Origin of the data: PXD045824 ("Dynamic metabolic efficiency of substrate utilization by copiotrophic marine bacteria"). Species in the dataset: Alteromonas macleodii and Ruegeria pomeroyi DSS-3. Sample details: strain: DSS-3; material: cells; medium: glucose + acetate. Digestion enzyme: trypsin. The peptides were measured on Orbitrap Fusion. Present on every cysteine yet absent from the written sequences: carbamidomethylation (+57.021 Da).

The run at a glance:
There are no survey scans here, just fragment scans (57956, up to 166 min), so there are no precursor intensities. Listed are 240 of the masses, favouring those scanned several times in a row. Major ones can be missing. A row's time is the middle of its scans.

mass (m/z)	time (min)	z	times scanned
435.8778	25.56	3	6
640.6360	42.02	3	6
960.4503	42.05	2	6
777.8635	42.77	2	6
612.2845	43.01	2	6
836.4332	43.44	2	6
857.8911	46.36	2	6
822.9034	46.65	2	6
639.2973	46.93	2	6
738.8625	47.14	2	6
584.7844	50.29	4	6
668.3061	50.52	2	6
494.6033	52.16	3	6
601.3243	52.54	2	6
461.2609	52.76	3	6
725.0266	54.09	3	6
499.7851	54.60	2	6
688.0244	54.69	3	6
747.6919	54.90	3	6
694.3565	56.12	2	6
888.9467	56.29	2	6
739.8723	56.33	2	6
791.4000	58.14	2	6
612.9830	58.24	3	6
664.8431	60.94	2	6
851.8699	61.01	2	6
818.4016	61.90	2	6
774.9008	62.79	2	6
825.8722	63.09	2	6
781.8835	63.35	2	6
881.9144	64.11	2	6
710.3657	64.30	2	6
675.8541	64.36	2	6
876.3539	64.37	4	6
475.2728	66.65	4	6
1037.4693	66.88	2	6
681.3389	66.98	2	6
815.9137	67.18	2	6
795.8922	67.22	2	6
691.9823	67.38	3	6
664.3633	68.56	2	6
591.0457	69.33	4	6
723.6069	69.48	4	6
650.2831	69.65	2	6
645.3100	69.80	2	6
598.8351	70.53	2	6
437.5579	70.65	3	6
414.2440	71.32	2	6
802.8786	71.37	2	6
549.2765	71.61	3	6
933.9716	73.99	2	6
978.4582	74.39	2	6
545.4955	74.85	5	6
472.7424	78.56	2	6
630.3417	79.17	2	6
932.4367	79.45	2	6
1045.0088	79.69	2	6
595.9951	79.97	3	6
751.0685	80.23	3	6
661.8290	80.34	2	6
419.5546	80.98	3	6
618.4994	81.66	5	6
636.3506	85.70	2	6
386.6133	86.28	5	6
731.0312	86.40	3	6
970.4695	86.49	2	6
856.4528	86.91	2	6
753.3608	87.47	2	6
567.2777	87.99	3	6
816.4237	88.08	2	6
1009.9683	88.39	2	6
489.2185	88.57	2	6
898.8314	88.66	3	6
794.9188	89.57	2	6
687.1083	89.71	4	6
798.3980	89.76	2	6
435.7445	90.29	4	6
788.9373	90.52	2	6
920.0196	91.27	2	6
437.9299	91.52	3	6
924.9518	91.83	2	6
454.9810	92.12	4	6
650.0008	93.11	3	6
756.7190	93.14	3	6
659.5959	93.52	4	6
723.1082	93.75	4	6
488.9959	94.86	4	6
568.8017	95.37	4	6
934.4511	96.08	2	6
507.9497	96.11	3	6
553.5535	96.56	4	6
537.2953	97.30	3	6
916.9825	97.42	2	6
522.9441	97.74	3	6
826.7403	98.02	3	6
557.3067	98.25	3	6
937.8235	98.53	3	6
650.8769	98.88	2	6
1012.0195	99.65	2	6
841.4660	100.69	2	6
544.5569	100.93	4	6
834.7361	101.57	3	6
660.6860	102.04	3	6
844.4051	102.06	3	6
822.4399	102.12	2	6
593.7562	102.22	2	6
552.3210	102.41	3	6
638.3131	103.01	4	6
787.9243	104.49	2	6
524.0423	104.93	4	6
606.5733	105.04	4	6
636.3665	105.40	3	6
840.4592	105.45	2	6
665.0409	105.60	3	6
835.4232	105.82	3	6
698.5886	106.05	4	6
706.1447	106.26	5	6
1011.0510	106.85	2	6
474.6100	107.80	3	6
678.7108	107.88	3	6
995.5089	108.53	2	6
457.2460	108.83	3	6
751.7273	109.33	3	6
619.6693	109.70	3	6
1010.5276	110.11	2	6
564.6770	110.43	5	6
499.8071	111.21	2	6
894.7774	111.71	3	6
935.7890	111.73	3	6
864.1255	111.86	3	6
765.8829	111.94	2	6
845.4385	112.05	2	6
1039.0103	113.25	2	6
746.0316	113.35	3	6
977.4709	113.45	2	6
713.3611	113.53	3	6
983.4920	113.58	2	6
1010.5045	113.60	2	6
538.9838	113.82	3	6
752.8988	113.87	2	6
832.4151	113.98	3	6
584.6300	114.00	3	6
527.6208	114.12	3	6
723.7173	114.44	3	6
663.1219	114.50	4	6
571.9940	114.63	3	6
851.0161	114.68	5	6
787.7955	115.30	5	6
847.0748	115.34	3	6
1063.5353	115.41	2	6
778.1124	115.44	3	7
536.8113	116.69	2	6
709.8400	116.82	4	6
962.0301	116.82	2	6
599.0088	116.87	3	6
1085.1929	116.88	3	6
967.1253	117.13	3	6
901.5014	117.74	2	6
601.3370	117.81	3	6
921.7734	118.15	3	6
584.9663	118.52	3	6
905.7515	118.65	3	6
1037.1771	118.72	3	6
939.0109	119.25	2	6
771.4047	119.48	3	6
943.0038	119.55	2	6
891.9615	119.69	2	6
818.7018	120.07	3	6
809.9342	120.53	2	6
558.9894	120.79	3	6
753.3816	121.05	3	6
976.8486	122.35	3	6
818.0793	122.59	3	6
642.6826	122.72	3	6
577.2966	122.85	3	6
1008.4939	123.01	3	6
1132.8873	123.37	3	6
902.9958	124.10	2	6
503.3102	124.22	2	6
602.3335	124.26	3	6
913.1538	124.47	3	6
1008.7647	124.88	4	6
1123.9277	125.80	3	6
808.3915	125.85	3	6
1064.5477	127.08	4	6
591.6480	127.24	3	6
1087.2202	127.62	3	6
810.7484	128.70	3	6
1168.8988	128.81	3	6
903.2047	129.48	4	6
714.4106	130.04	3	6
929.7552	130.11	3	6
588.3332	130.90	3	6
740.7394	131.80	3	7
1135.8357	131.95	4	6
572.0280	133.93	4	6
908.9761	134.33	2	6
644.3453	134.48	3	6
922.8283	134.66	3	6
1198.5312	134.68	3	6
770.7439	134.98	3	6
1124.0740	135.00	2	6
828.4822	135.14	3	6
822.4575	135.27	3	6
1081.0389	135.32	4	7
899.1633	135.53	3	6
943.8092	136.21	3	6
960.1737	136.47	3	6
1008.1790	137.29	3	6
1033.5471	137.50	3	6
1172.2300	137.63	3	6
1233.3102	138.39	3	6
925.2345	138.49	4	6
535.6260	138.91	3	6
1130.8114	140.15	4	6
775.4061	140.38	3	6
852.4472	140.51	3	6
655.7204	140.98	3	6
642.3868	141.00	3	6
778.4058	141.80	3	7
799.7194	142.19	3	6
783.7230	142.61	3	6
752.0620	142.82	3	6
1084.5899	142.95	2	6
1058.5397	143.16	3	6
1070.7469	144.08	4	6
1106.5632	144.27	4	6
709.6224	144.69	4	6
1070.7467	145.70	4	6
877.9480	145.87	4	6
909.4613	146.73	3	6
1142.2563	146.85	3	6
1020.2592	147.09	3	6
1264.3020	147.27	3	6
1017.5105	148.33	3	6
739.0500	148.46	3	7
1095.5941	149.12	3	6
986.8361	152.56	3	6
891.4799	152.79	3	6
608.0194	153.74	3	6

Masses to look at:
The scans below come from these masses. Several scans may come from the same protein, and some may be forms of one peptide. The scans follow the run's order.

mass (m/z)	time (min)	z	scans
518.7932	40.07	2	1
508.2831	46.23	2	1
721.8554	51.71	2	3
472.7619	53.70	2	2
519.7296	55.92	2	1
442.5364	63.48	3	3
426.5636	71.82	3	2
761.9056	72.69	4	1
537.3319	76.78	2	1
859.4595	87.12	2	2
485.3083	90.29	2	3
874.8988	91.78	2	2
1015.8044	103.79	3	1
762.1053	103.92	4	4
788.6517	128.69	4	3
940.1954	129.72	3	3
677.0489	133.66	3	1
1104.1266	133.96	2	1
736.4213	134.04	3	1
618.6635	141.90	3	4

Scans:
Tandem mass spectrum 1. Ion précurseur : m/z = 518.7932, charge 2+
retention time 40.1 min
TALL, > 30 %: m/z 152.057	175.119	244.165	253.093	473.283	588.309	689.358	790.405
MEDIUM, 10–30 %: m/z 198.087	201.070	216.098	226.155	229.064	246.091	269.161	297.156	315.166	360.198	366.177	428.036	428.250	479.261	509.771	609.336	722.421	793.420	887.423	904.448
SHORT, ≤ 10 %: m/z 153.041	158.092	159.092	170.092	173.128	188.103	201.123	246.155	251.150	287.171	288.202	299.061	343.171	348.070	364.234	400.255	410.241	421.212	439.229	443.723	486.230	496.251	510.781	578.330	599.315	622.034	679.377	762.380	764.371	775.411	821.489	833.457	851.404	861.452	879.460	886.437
Possible sequences:
  GGTVIIHDPK (99%)
Peak identities: y2 = 244.165 | internal-IHD = 366.177 | b3 = 216.098 | y6 = 722.421 | internal-IIHD = 479.261 | b3-H2O = 198.087 | b4-H2O = 297.156 | y2-H2O = 226.155 | b4 = 315.166 | y5 = 609.336 | b8 = 793.420 | b5 = 428.250 | y4 = 496.251 | b5-H2O = 410.241 | b8-H2O = 775.411 | a3 = 188.103 | a4 = 287.171 | a5 = 400.255 | y7 = 821.489 | internal-IIH = 364.234
Another precursor seems to contribute: MNTTDINAR (2+), giving y1 = 175.119 | b2 = 246.091 | y2 = 246.155 | y3 = 360.198 | y4 = 473.283 | y5 = 588.309 | y6 = 689.358 | y7 = 790.405 | y8 = 904.448

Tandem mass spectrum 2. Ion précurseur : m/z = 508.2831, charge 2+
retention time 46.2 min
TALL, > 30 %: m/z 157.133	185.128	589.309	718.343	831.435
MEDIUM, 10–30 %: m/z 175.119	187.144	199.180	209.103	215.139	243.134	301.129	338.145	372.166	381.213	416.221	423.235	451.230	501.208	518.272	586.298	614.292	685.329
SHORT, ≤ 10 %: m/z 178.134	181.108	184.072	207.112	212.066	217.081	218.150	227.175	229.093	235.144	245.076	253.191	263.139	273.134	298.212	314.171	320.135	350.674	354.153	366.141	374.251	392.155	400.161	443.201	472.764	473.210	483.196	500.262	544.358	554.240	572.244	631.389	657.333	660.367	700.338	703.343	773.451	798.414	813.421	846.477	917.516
Possible sequences:
  ALLEAHYAK (99%)
Peak identities: a2 = 157.133 | b2 = 185.128 | y7 = 831.435 | y5 = 589.309 | internal-EAH = 338.145 | y3 = 381.213 | internal-AHY = 372.166 | y4 = 518.272 | internal-LEAH = 451.230 | internal-HY = 301.129 | internal-AH = 209.103 | internal-LL-CO = 199.180 | internal-EAHY = 501.208 | internal-LE = 243.134 | y7++ = 416.221 | internal-EAH-H2O = 320.135 | internal-HY-CO = 273.134 | y6-H2O = 700.338 | y2 = 218.150 | internal-AHYA = 443.201 | b3 = 298.212 | internal-LL = 227.175 | internal-AH-CO = 181.108 | internal-LEA = 314.171 | y6-H2O++ = 350.674 | y4-H2O = 500.262 | y8++ = 472.764 | y7-H2O = 813.421 | b7 = 798.414
Another precursor seems to contribute: TINNYAQSSGIAKR (3+), giving y1 = 175.119 | b2 = 215.139 | y3 = 374.251 | y5 = 544.358 | y6 = 631.389 | y8 = 846.477 | y9 = 917.516

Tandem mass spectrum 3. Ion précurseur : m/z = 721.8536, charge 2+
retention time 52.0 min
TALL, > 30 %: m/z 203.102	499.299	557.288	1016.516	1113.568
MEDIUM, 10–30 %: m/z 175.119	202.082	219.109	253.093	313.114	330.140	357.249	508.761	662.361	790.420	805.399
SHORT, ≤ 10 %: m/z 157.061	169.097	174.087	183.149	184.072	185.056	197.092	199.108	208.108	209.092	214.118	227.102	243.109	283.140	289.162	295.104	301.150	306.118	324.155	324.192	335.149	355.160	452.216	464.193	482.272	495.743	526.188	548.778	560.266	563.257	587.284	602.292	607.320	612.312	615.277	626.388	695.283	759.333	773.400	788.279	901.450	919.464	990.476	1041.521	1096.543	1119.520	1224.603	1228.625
Possible sequences:
  SNQPPEQYPLNR (99%)
Peak identities: y9++ = 557.288 | y9 = 1113.568 | y8 = 1016.516 | y4 = 499.299 | b2 = 202.082 | y5 = 662.361 | y8++ = 508.761 | y6 = 790.420 | b3-NH3 = 313.114 | b3 = 330.140 | y1 = 175.119 | internal-PEQ = 355.160 | y10-H2O++ = 612.312 | y7 = 919.464 | internal-PE = 227.102 | b2-NH3 = 185.056 | y9-NH3 = 1096.543 | internal-PPEQY = 615.277 | y4-NH3 = 482.272 | internal-QPPE = 452.216 | y10-NH3 = 1224.603 | internal-PPE = 324.155 | b2-H2O = 184.072 | internal-PE-CO = 199.108 | internal-PE-H2O = 209.092 | y2 = 289.162 | y9-NH3++ = 548.778 | a2 = 174.087 | y7-H2O = 901.450 | y6-NH3 = 773.400 | internal-NQ = 243.109
Another precursor seems to contribute: VNSVDADNPATPIK (2+), giving b2 = 214.118 | b3 = 301.150 | y3 = 357.249 | y6 = 626.388 | y10 = 1041.521

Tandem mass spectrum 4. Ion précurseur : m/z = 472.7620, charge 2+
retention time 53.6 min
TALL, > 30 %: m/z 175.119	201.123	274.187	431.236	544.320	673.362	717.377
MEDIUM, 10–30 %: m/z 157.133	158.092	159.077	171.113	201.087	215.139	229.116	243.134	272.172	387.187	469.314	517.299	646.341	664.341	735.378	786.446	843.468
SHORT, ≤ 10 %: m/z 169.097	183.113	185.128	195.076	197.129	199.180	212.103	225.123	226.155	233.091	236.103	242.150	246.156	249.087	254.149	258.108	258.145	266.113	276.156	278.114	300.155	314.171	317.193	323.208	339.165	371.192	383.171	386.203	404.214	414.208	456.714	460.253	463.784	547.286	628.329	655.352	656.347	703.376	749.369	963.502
Possible sequences:
  TGLELNAAR (99%)
Peak identities: y6 = 673.362 | y5 = 544.320 | y1 = 175.119 | y4 = 431.236 | b2 = 159.077 | y8 = 843.468 | y7 = 786.446 | y1-NH3 = 158.092 | y6-H2O = 655.352 | y3 = 317.193 | y2 = 246.156 | internal-GLE = 300.155 | y4-NH3 = 414.208 | b3-H2O = 254.149 | b6 = 628.329

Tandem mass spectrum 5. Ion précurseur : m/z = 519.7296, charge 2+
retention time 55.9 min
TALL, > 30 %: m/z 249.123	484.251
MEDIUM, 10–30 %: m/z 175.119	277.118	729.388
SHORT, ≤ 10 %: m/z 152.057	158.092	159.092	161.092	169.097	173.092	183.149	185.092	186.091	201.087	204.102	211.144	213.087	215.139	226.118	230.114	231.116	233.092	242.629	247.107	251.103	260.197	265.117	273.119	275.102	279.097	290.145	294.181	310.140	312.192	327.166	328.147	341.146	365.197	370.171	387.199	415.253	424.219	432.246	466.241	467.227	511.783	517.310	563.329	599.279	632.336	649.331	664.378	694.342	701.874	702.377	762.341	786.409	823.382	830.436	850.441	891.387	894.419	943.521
Possible sequences:
  FEYDPPDR (99%)
Peak identities: y4 = 484.251 | a2 = 249.123 | y1 = 175.119 | b2 = 277.118 | y4-H2O = 466.241 | y4++ = 242.629 | y3 = 387.199 | y4-NH3 = 467.227 | y6 = 762.341 | y2 = 290.145 | y1-NH3 = 158.092 | y7 = 891.387 | y3-NH3 = 370.171 | y5 = 599.279 | y2-NH3 = 273.119 | internal-YD-CO = 251.103 | internal-DP = 213.087 | internal-YD = 279.097 | internal-DPP = 310.140 | internal-DP-CO = 185.092

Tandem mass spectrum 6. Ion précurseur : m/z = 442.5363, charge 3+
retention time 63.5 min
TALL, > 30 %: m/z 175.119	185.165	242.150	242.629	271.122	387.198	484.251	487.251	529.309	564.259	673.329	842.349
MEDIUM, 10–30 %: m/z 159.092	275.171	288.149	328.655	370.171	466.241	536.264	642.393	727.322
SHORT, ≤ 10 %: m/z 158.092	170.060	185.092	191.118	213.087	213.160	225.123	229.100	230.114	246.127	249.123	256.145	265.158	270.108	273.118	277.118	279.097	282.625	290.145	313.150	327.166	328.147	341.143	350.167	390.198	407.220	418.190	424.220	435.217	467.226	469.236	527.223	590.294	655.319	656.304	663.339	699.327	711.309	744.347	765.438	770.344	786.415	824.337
Against scan 5, the neutral mass is about 287.14 Da heavier. The peaks in common include that scan's y1, y2, y3, y4 and y4++. Shifted by that mass: that scan's b2 to 564.259 (b4 here).
Possible sequences:
  MRFEYDPPDR (99%)
Peak identities: y4 = 484.251 | y3 = 387.198 | b4 = 564.259 | y1 = 175.119 | y4++ = 242.629 | b6 = 842.349 | b2-NH3 = 271.122 | a4 = 536.264 | b2 = 288.149 | y4-H2O = 466.241 | b5 = 727.322 | y3-NH3 = 370.171 | y2 = 290.145 | a5 = 699.327 | internal-DP = 213.087 | internal-YD = 279.097 | y4-NH3 = 467.226 | y2-NH3 = 273.118 | internal-FE = 277.118 | internal-FE-CO = 249.123 | b3 = 435.217 | internal-DP-CO = 185.092 | b3-NH3 = 418.190 | y1-NH3 = 158.092 | a3 = 407.220 | b6-H2O = 824.337

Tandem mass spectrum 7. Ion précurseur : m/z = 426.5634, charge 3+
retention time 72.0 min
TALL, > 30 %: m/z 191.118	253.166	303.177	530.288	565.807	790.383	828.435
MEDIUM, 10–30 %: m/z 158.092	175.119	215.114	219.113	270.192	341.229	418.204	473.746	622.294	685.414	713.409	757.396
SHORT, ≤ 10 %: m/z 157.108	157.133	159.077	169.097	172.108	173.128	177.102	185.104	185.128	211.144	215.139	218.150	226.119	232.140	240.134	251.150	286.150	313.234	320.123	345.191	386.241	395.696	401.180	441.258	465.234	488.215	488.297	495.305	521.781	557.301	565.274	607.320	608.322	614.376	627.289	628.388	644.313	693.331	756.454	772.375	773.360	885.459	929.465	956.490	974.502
Possible sequences:
  FALRPAGFDAGR (99%)
Peak identities: y11++ = 565.807 | y3 = 303.177 | y10++ = 530.288 | y8 = 790.383 | a2 = 191.118 | y1 = 175.119 | y4 = 418.204 | internal-ALR = 341.229 | b7 = 713.409 | y1-NH3 = 158.092 | b2 = 219.113 | internal-LR = 270.192 | y6 = 622.294 | y2-NH3 = 215.114 | y9++ = 473.746 | a7 = 685.414 | y8++ = 395.696 | y7 = 693.331 | internal-AL-CO = 157.133 | y2 = 232.140 | internal-PAGFD = 488.215 | internal-PA = 169.097 | y3-NH3 = 286.150 | y9-NH3++ = 465.234 | b4 = 488.297 | internal-AL = 185.128 | y5 = 565.274 | y1-H2O = 157.108 | internal-PAG = 226.119 | y8-NH3 = 773.360 | y9-NH3 = 929.465 | y4-NH3 = 401.180 | y8-H2O = 772.375 | internal-GFD = 320.123

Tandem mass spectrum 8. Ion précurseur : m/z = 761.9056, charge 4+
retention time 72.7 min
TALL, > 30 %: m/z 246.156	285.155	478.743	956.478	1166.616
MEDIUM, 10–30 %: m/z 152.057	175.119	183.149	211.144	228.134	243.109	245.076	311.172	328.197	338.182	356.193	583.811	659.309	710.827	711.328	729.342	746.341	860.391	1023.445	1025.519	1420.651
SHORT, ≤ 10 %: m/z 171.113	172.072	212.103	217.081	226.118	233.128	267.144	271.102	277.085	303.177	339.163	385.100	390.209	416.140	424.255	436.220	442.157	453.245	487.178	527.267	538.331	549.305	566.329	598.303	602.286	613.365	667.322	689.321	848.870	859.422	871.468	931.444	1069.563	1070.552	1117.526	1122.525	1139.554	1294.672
Possible sequences: no reliable match

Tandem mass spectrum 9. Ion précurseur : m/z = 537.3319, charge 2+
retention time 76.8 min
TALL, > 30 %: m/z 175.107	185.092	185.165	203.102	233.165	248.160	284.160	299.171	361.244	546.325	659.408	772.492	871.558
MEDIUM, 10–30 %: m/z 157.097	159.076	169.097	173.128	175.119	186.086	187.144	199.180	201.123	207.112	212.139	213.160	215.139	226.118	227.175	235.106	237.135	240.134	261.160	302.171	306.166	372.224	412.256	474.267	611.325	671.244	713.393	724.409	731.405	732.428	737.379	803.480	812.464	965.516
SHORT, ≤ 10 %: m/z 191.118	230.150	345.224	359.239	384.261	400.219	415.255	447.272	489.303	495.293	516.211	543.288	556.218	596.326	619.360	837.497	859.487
Possible sequences:
  TTVILGQLTK (99%)
Peak identities: y6 = 659.408 | b3-H2O = 284.160 | b2-H2O = 185.092 | y7 = 772.492 | y5 = 546.325 | b2 = 203.102 | y8 = 871.558 | a2 = 175.107 | internal-LGQ = 299.171 | y2 = 248.160 | y3 = 361.244 | internal-VI-CO = 185.165 | b3 = 302.171 | internal-ILGQ = 412.256 | internal-GQ = 186.086 | internal-VI = 213.160 | internal-LT-CO = 187.144 | internal-TV-CO = 173.128 | internal-TV = 201.123 | internal-IL = 227.175 | internal-LT = 215.139 | internal-IL-CO = 199.180 | internal-GQLT = 400.219 | y2-H2O = 230.150 | b4 = 415.255 | y4 = 489.303

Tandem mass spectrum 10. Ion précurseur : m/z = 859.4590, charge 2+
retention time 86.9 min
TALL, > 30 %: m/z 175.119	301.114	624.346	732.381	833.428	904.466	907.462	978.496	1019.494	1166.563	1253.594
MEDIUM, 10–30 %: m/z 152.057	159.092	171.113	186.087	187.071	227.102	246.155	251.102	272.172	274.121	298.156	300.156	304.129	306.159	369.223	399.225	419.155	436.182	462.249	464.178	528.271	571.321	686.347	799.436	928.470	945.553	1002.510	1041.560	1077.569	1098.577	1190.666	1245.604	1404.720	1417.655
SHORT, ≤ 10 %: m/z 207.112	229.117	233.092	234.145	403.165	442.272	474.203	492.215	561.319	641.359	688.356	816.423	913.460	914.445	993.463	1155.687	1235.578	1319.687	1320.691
Possible sequences:
  GLEVEIVAPADPSAPPR (99%)
Peak identities: y6 = 624.346 | y9 = 907.462 | y10 = 978.496 | y1 = 175.119 | y11 = 1077.569 | b3 = 300.156 | y2 = 272.172 | b2 = 171.113 | y12 = 1190.666 | y3 = 369.223 | b5 = 528.271 | b4 = 399.225 | b6 = 641.359 | y13 iso1 = 1320.691 | y13 = 1319.687
Another precursor seems to contribute: GGADYSFDATGNVGVMR (2+), giving b3 = 186.087 | b4 = 301.114 | y2 = 306.159 | y4 = 462.249 | b5 = 464.178 | y5 = 561.319 | y7 = 732.381 | y8 = 833.428 | y9 = 904.466 | y10 = 1019.494 | y11 = 1166.563 | y12 = 1253.594

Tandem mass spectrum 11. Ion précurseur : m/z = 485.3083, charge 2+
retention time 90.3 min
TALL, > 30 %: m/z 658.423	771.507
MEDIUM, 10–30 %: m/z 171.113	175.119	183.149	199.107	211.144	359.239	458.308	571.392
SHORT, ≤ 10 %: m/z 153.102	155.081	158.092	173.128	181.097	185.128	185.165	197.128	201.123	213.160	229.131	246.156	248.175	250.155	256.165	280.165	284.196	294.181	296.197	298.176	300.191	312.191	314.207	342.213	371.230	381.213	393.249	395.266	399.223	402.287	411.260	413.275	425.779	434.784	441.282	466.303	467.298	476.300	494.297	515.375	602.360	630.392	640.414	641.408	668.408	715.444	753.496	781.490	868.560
Possible sequences:
  TPLSIVLAR (99%)
Peak identities: y6 = 658.423 | y7 = 771.507 | internal-PL-CO = 183.149 | a2 = 171.113 | y4 = 458.308 | y5 = 571.392 | b2 = 199.107 | y1 = 175.119 | internal-PL = 211.144 | y3 = 359.239 | y8++ = 434.784 | b3 = 312.191 | y8 = 868.560 | internal-LS = 201.123 | internal-PLS = 298.176 | internal-SIV = 300.191 | b3-H2O = 294.181 | b4-H2O = 381.213 | y3-NH3 = 342.213 | y2 = 246.156 | internal-LS-CO = 173.128 | y2-NH3 = 229.131 | b4 = 399.223 | internal-PLS-H2O = 280.165 | y8-H2O++ = 425.779 | internal-LSIV = 413.275 | y1-NH3 = 158.092 | internal-LSI-H2O = 296.197 | y7-H2O = 753.496 | internal-IV = 213.160 | y6-H2O = 640.414 | b2-H2O = 181.097 | internal-IV-CO = 185.165 | y4-NH3 = 441.282 | precursor-H2O++ = 476.300 | internal-LSI = 314.207 | b5-H2O = 494.297 | internal-LA = 185.128 | internal-PLSI = 411.260 | a4 = 371.230 | a3 = 284.196

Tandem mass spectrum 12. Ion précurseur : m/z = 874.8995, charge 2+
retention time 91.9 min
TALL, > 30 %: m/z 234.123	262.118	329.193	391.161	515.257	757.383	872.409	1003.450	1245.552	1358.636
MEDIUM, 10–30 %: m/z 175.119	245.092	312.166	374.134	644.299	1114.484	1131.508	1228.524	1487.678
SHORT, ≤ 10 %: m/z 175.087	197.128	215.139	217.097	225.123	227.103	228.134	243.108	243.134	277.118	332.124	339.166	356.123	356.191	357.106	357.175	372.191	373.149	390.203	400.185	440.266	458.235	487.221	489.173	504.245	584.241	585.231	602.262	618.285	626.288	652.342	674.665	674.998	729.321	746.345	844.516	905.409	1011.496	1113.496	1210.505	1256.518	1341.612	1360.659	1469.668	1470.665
Possible sequences:
  NFELNQMDIEGEPGR (99%)
Peak identities: y3 = 329.193 | b3 = 391.161 | b2 = 262.118 | y11 = 1245.552 | a2 = 234.123 | y9 = 1003.450 | y5 = 515.257 | y8 = 872.409 | y7 = 757.383 | y12 = 1358.636 | y6 = 644.299 | y10 = 1131.508 | y13 = 1487.678 | b2-NH3 = 245.092 | y1 = 175.119 | y3-NH3 = 312.166 | y11-NH3 = 1228.524 | b3-NH3 = 374.134 | y10-NH3 = 1114.484 | internal-NQ = 243.108 | internal-FE = 277.118 | b4 = 504.245 | y4 = 458.235 | internal-ELN-H2O = 339.166 | b3-H2O = 373.149 | b6-NH3 = 729.321 | internal-LNQ = 356.191 | y13-H2O iso1 = 1470.665 | y10-H2O = 1113.496 | y6-H2O = 626.288 | b6 = 746.345 | internal-EL-H2O = 225.123 | internal-NQMD = 489.173 | y13-H2O = 1469.668 | internal-EL-CO = 215.139 | internal-EP = 227.103 | internal-EL = 243.134 | y12-NH3 = 1341.612 | b4-NH3 = 487.221 | internal-FEL = 390.203 | internal-FEL-H2O = 372.191 | internal-ELN = 357.175 | b5 = 618.285 | internal-LN = 228.134

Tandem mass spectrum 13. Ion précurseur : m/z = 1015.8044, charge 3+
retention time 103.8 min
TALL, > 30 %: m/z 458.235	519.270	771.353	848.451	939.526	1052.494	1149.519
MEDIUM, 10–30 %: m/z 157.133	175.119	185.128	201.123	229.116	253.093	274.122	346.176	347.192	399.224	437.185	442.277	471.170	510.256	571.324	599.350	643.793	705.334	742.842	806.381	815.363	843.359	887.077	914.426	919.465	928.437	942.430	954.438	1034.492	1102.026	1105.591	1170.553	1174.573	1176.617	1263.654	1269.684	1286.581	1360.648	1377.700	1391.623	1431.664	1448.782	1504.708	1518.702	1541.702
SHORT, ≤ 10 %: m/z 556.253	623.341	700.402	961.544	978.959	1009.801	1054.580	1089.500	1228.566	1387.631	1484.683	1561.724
Possible sequences:
  ALSDGFDHVFTSGGIGPTHDDITADCIAR (99%)
Peak identities: y4 = 519.270 | y10 = 1149.519 | y14++ = 771.353 | y20++ = 1052.494 | y7 = 806.381 | y9 = 1034.492 | y11++ = 643.793 | y8 = 919.465 | a2 = 157.133 | b8 = 843.359 | y1 = 175.119 | b9 = 942.430 | y11 = 1286.581 | y14 = 1541.702 | b2 = 185.128 | y21++ = 1102.026 | b15 = 1504.708 | y13++ = 742.842 | a8 = 815.363 | y6 = 705.334 | y18++ = 928.437 | y22++ = 1170.553 | internal-DI = 229.116 | b14 = 1391.623 | internal-DH = 253.093 | internal-LS = 201.123 | y13 = 1484.683 | b10 = 1089.500 | y12 = 1387.631 | precursor-H2O+++ = 1009.801 | y19++ = 978.959 | b16 = 1561.724
Another precursor seems to contribute: LCYFANSAGSIPGALYAEK (2+), giving b2 = 274.122 | y3 = 347.192 | b3 = 437.185 | y4 = 510.256 | y5 = 623.341 | y8 = 848.451 | y11 = 1105.591 | y13 = 1263.654 | y14 = 1377.700

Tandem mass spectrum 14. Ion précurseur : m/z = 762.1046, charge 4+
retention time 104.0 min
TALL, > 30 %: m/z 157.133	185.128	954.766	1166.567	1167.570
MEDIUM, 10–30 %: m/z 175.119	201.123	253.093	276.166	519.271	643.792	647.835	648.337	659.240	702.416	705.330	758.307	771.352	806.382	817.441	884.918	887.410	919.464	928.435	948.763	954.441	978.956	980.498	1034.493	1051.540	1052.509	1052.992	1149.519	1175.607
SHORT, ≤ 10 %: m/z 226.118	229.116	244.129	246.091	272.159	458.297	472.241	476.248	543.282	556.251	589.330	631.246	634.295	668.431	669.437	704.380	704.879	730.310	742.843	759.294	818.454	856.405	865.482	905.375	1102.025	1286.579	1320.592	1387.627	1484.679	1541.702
Same neutral mass as scan 13, in a different charge state and at about the same time. Recurring here: that scan's y12, y13, y13++, y14, y14++, y18++, y19++ and y21++.
Possible sequences:
  ALSDGFDHVFTSGGIGPTHDDITADCIAR (99%)
Peak identities: a2 = 157.133 | b2 = 185.128 | internal-LS = 201.123 | y4 = 519.271 | y10 = 1149.519 | y14++ = 771.352 | y7 = 806.382 | y9 = 1034.493 | y1 = 175.119 | y11++ = 643.792 | y8 = 919.464 | y17++ = 884.918 | y6 = 705.330 | internal-DH = 253.093 | y18++ = 928.435 | y19++ = 978.956 | y11 = 1286.579 | y13++ = 742.843 | y5 = 634.295 | y14 = 1541.702 | y21++ = 1102.025 | internal-DI = 229.116 | b3 = 272.159 | y16++ = 856.405 | y12 = 1387.627 | y13 = 1484.679

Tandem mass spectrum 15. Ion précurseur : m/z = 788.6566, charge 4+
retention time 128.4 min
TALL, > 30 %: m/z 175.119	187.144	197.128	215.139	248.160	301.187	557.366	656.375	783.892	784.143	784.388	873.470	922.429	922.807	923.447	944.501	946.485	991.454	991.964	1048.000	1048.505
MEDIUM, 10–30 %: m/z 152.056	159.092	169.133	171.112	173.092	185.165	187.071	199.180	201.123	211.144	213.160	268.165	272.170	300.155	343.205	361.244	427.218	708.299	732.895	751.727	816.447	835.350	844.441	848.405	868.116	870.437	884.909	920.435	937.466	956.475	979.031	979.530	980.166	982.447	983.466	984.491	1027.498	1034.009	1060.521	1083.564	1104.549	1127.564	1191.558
Possible sequences: no confident match

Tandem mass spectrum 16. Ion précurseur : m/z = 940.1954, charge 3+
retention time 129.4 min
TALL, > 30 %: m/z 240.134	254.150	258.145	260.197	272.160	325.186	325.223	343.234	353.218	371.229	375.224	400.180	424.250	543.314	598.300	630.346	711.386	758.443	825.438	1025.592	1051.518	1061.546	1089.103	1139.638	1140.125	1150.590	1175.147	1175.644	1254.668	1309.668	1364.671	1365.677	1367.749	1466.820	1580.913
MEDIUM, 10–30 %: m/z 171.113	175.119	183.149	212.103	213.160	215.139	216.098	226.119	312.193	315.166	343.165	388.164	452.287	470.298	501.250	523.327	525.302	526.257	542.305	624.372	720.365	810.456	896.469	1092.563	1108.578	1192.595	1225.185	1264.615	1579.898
Possible sequences:
  VGTLVATPLNCLLVLDNGPIKSPADLK (99%)
Peak identities: b3 = 258.145 | b4 = 371.229 | y13 = 1367.749 | y2 = 260.197 | y11 = 1139.638 | b3-H2O = 240.134 | y20++ = 1089.103 | y5 = 543.314 | internal-PLN = 325.186 | b4-H2O = 353.218 | y22++ iso1 = 1175.644 | y6 = 630.346 | a4 = 343.234 | y12 = 1254.668 | y14 = 1466.820 | y22++ = 1175.147 | y15 iso1 = 1580.913 | internal-PLNCLL = 711.386 | y5++ = 272.160 | y10 = 1025.592 | internal-PLNCL = 598.300 | y3 = 375.224 | y7 = 758.443 | internal-LV = 213.160 | b5-H2O = 452.287 | y5-H2O = 525.302 | y15 = 1579.898 | internal-LNCL = 501.250 | internal-TL = 215.139 | internal-TPL = 312.193 | b11-H2O = 1108.578 | b5 = 470.298 | b6-H2O = 523.327 | internal-LNC = 388.164 | b7-H2O = 624.372
Another precursor seems to contribute: VADNITAMSDGNLTVDLK (2+), giving b2 = 171.113 | b4 = 400.180 | y10 = 1061.546 | y11 = 1192.595 | y13 = 1364.671

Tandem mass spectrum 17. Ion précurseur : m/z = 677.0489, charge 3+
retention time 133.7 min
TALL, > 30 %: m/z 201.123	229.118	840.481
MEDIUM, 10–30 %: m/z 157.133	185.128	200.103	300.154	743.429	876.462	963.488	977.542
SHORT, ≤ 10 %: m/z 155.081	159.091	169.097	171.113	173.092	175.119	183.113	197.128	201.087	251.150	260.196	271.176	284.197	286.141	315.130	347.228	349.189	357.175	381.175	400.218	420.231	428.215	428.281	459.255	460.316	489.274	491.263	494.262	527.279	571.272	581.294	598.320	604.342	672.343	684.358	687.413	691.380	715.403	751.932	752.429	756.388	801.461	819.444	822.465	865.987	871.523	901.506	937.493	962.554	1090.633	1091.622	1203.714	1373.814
Possible sequences:
  DLAGAVEGLIIHPPADISLK (99%)
Peak identities: a2 = 201.123 | y8 = 840.481 | b2 = 229.118 | internal-LA = 185.128 | y9 = 977.542 | b3 = 300.154 | b18-H2O++ = 876.462 | internal-AGA = 200.103 | internal-LA-CO = 157.133 | y7 = 743.429 | b5 = 428.215 | internal-PPAD = 381.175 | b4 = 357.175 | internal-AV = 171.113 | y10 = 1090.633 | y4 = 460.316 | y2 = 260.196 | internal-GLI = 284.197 | internal-PA = 169.097 | y14++ iso1 = 752.429 | y13++ = 687.413 | y11 = 1203.714 | y15++ = 801.461 | a5 = 400.218 | internal-VEG = 286.141 | internal-PPADIS = 581.294 | y8-H2O = 822.465 | internal-PPADI = 494.262 | y9++ = 489.274 | y13 = 1373.814 | y14++ = 751.932 | b6 = 527.279 | y3 = 347.228 | internal-IH = 251.150

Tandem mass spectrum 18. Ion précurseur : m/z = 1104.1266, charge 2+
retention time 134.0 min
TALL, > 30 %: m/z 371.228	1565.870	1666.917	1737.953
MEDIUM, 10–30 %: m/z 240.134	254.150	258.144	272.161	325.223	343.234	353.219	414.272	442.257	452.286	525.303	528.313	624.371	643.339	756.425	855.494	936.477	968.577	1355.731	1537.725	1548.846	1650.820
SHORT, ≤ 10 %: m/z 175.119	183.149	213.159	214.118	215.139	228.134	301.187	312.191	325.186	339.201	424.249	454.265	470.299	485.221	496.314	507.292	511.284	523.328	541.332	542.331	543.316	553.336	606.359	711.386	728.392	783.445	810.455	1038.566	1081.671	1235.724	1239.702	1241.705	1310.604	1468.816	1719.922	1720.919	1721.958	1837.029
Compared with scan 16, the neutral mass is about 611.33 Da lighter. Recurring here: that scan's b3, b4 and b5. Moved by the same mass: that scan's y10 to 414.272 (y4 here), y11 to 528.313 (y5 here), y12 to 643.339 (y6 here), y13 to 756.425 (y7 here), y14 to 855.494 (y8 here).
Possible sequences:
  VGTLVATPLNCLLVLDNGPIK (99%)
Peak identities: y14 = 1565.870 | y16 = 1737.953 | b4 = 371.228 | y15 = 1666.917 | y7 = 756.425 | y5 = 528.313 | b3 = 258.144 | b4-H2O = 353.219 | y8 = 855.494 | a4 = 343.234 | internal-GTL-H2O = 254.150 | y6 = 643.339 | b7-H2O = 624.371 | b3-H2O = 240.134 | y9 = 968.577 | internal-GTL = 272.161 | y12 = 1355.731 | y4 = 414.272 | b5-H2O = 452.286 | y14-NH3 = 1548.846 | b6-H2O = 523.328 | internal-PLN = 325.186 | internal-LV = 213.159 | y16-NH3 = 1720.919 | y14++ = 783.445 | b5 = 470.299 | y5-NH3 = 511.284 | internal-PLNCLL = 711.386 | internal-TL = 215.139 | y10 = 1081.671 | internal-TPL = 312.191 | internal-PLNC = 485.221 | b6 = 541.332 | y13 = 1468.816 | y17 = 1837.029 | internal-LN = 228.134

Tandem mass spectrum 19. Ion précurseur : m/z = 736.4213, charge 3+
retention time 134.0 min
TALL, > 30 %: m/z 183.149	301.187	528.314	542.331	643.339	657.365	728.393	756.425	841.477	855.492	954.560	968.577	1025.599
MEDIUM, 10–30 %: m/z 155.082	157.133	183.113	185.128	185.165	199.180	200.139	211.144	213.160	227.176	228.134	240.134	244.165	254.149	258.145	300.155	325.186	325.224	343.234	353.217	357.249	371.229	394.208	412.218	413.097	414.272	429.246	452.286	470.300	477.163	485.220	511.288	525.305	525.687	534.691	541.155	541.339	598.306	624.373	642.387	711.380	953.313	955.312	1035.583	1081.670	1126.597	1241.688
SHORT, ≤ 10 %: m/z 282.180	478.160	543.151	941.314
The same neutral mass as scan 18, at another charge and at about the same time. The peaks in common include scan 18's b6, y4, y5, y6, y7, y8, y9 and y10.
Possible sequences:
  VGTLVATPLNCLLVLDNGPIK (99%)
Peak identities: y8 = 855.492 | y7 = 756.425 | y9 = 968.577 | y6 = 643.339 | y5 = 528.314 | internal-PL-CO = 183.149 | internal-PLN = 325.186 | y4 = 414.272 | b7-H2O = 624.373 | b4 = 371.229 | internal-PL = 211.144 | internal-LN-CO = 200.139 | b3 = 258.145 | y3 = 357.249 | b5 = 470.300 | internal-PLNC = 485.220 | internal-LV-CO = 185.165 | b4-H2O = 353.217 | b3-H2O = 240.134 | y10 = 1081.670 | b11 = 1126.597 | b7 = 642.387 | internal-LL-CO = 199.180 | a4 = 343.234 | b5-H2O = 452.286 | b6 = 541.339 | internal-LV = 213.160 | internal-LN = 228.134 | y5-NH3 = 511.288 | internal-PLNCL = 598.306 | y11 = 1241.688 | internal-LL = 227.176 | internal-GP = 155.082

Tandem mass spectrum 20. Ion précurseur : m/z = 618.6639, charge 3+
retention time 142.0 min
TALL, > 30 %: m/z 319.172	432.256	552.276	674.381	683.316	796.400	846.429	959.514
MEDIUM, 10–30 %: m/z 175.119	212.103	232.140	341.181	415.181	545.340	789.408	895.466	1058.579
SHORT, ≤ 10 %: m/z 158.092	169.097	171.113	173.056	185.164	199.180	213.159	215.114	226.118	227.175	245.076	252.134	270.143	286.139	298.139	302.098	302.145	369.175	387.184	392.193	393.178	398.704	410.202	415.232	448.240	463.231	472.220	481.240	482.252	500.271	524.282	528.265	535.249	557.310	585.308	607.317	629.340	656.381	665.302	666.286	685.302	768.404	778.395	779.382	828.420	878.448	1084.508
Possible sequences:
  PNPTAAMLVIGDEILSGR (99%)
Peak identities: y8 = 846.429 | b7 = 683.316 | y9 = 959.514 | b8 = 796.400 | y4 = 432.256 | b6 = 552.276 | y6 = 674.381 | y3 = 319.172 | y7 = 789.408 | y5 = 545.340 | b2 = 212.103 | b9 = 895.466 | y2 = 232.140 | y10 = 1058.579 | y1 = 175.119 | internal-IGDE = 415.181 | internal-PTAA = 341.181 | internal-GDE = 302.098 | internal-PTAAML = 585.308 | b7-NH3 = 666.286 | b6-NH3 = 535.249 | b5 = 481.240 | internal-LV-CO = 185.164 | internal-PTAAM = 472.220 | b4 = 410.202 | internal-IGD = 286.139 | internal-LV = 213.159 | a8 = 768.404 | y8-H2O = 828.420 | internal-DE = 245.076 | y1-NH3 = 158.092 | b8-H2O = 778.395 | b4-H2O = 392.193 | y3-NH3 = 302.145 | internal-IL-CO = 199.180 | y4-NH3 = 415.232 | b7-H2O = 665.302 | b5-H2O = 463.231 | internal-IG = 171.113 | internal-GD = 173.056 | a6 = 524.282 | internal-PTA = 270.143 | y2-NH3 = 215.114 | b4-NH3 = 393.178 | b9-NH3 = 878.448 | internal-PTA-H2O = 252.134 | internal-IL = 227.175

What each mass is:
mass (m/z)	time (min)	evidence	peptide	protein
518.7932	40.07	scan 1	GGTVIIHDPK	Outer membrane lipoprotein carrier protein LolA, putative (Q5LMZ7)
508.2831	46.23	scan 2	ALLEAHYAK	Molybdenum cofactor biosynthesis domain protein (Q5LM04)
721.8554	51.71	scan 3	SNQPPEQYPLNR	Outer membrane lipoprotein carrier protein LolA, putative (Q5LMZ7)
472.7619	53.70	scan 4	TGLELNAAR	Molybdenum cofactor biosynthesis domain protein (Q5LM04)
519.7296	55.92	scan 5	FEYDPPDR	Outer membrane lipoprotein carrier protein LolA, putative (Q5LMZ7)
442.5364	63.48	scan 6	MRFEYDPPDR	Outer membrane lipoprotein carrier protein LolA, putative (Q5LMZ7)
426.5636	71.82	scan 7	FALRPAGFDAGR	ABC transporter, periplasmic substrate-binding protein (Q5LWK7)
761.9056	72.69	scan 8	unlabelled	-
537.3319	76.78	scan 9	TTVILGQLTK	Outer membrane lipoprotein carrier protein LolA, putative (Q5LMZ7)
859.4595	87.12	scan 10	GLEVEIVAPADPSAPPR	ABC transporter, periplasmic substrate-binding protein (Q5LWK7)
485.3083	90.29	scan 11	TPLSIVLAR	Outer membrane lipoprotein carrier protein LolA, putative (Q5LMZ7)
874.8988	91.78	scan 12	NFELNQMDIEGEPGR	ABC transporter, periplasmic substrate-binding protein (Q5LWK7)
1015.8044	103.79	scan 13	ALSDGFDHVFTSGGIGPTHDDITADCIAR	Molybdenum cofactor biosynthesis domain protein (Q5LM04)
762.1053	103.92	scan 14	ALSDGFDHVFTSGGIGPTHDDITADCIAR	Molybdenum cofactor biosynthesis domain protein (Q5LM04)
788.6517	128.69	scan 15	unlabelled	-
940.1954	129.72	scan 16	VGTLVATPLNCLLVLDNGPIKSPADLK	ABC transporter, periplasmic substrate-binding protein (Q5LWK7)
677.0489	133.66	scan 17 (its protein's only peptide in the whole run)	DLAGAVEGLIIHPPADISLK	Adenylate/guanylate cyclase (Q5LP73) (rests on one peptide)
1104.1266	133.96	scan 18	VGTLVATPLNCLLVLDNGPIK	ABC transporter, periplasmic substrate-binding protein (Q5LWK7)
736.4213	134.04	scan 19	VGTLVATPLNCLLVLDNGPIK	ABC transporter, periplasmic substrate-binding protein (Q5LWK7)
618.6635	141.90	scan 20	PNPTAAMLVIGDEILSGR	Molybdenum cofactor biosynthesis domain protein (Q5LM04)

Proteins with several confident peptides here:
- Scans 1, 3, 5, 6, 9 and 11: 6 peptides of Outer membrane lipoprotein carrier protein LolA, putative (SPO3415, Q5LMZ7). These scans cover residues 64-73, 80-110 and 169-178 of its 198 residues.
- Scans 2, 4, 13, 14 and 20: 4 peptides of Molybdenum cofactor biosynthesis domain protein (SPO3759, Q5LM04). These scans cover residues 2-19, 58-86 and 100-117 of its 240 residues.
- Scans 7, 10, 12, 16, 18 and 19: 5 peptides of ABC transporter, periplasmic substrate-binding protein (SPO0050, Q5LWK7). These scans cover residues 85-101, 131-157, 214-228 and 305-316 of its 346 residues.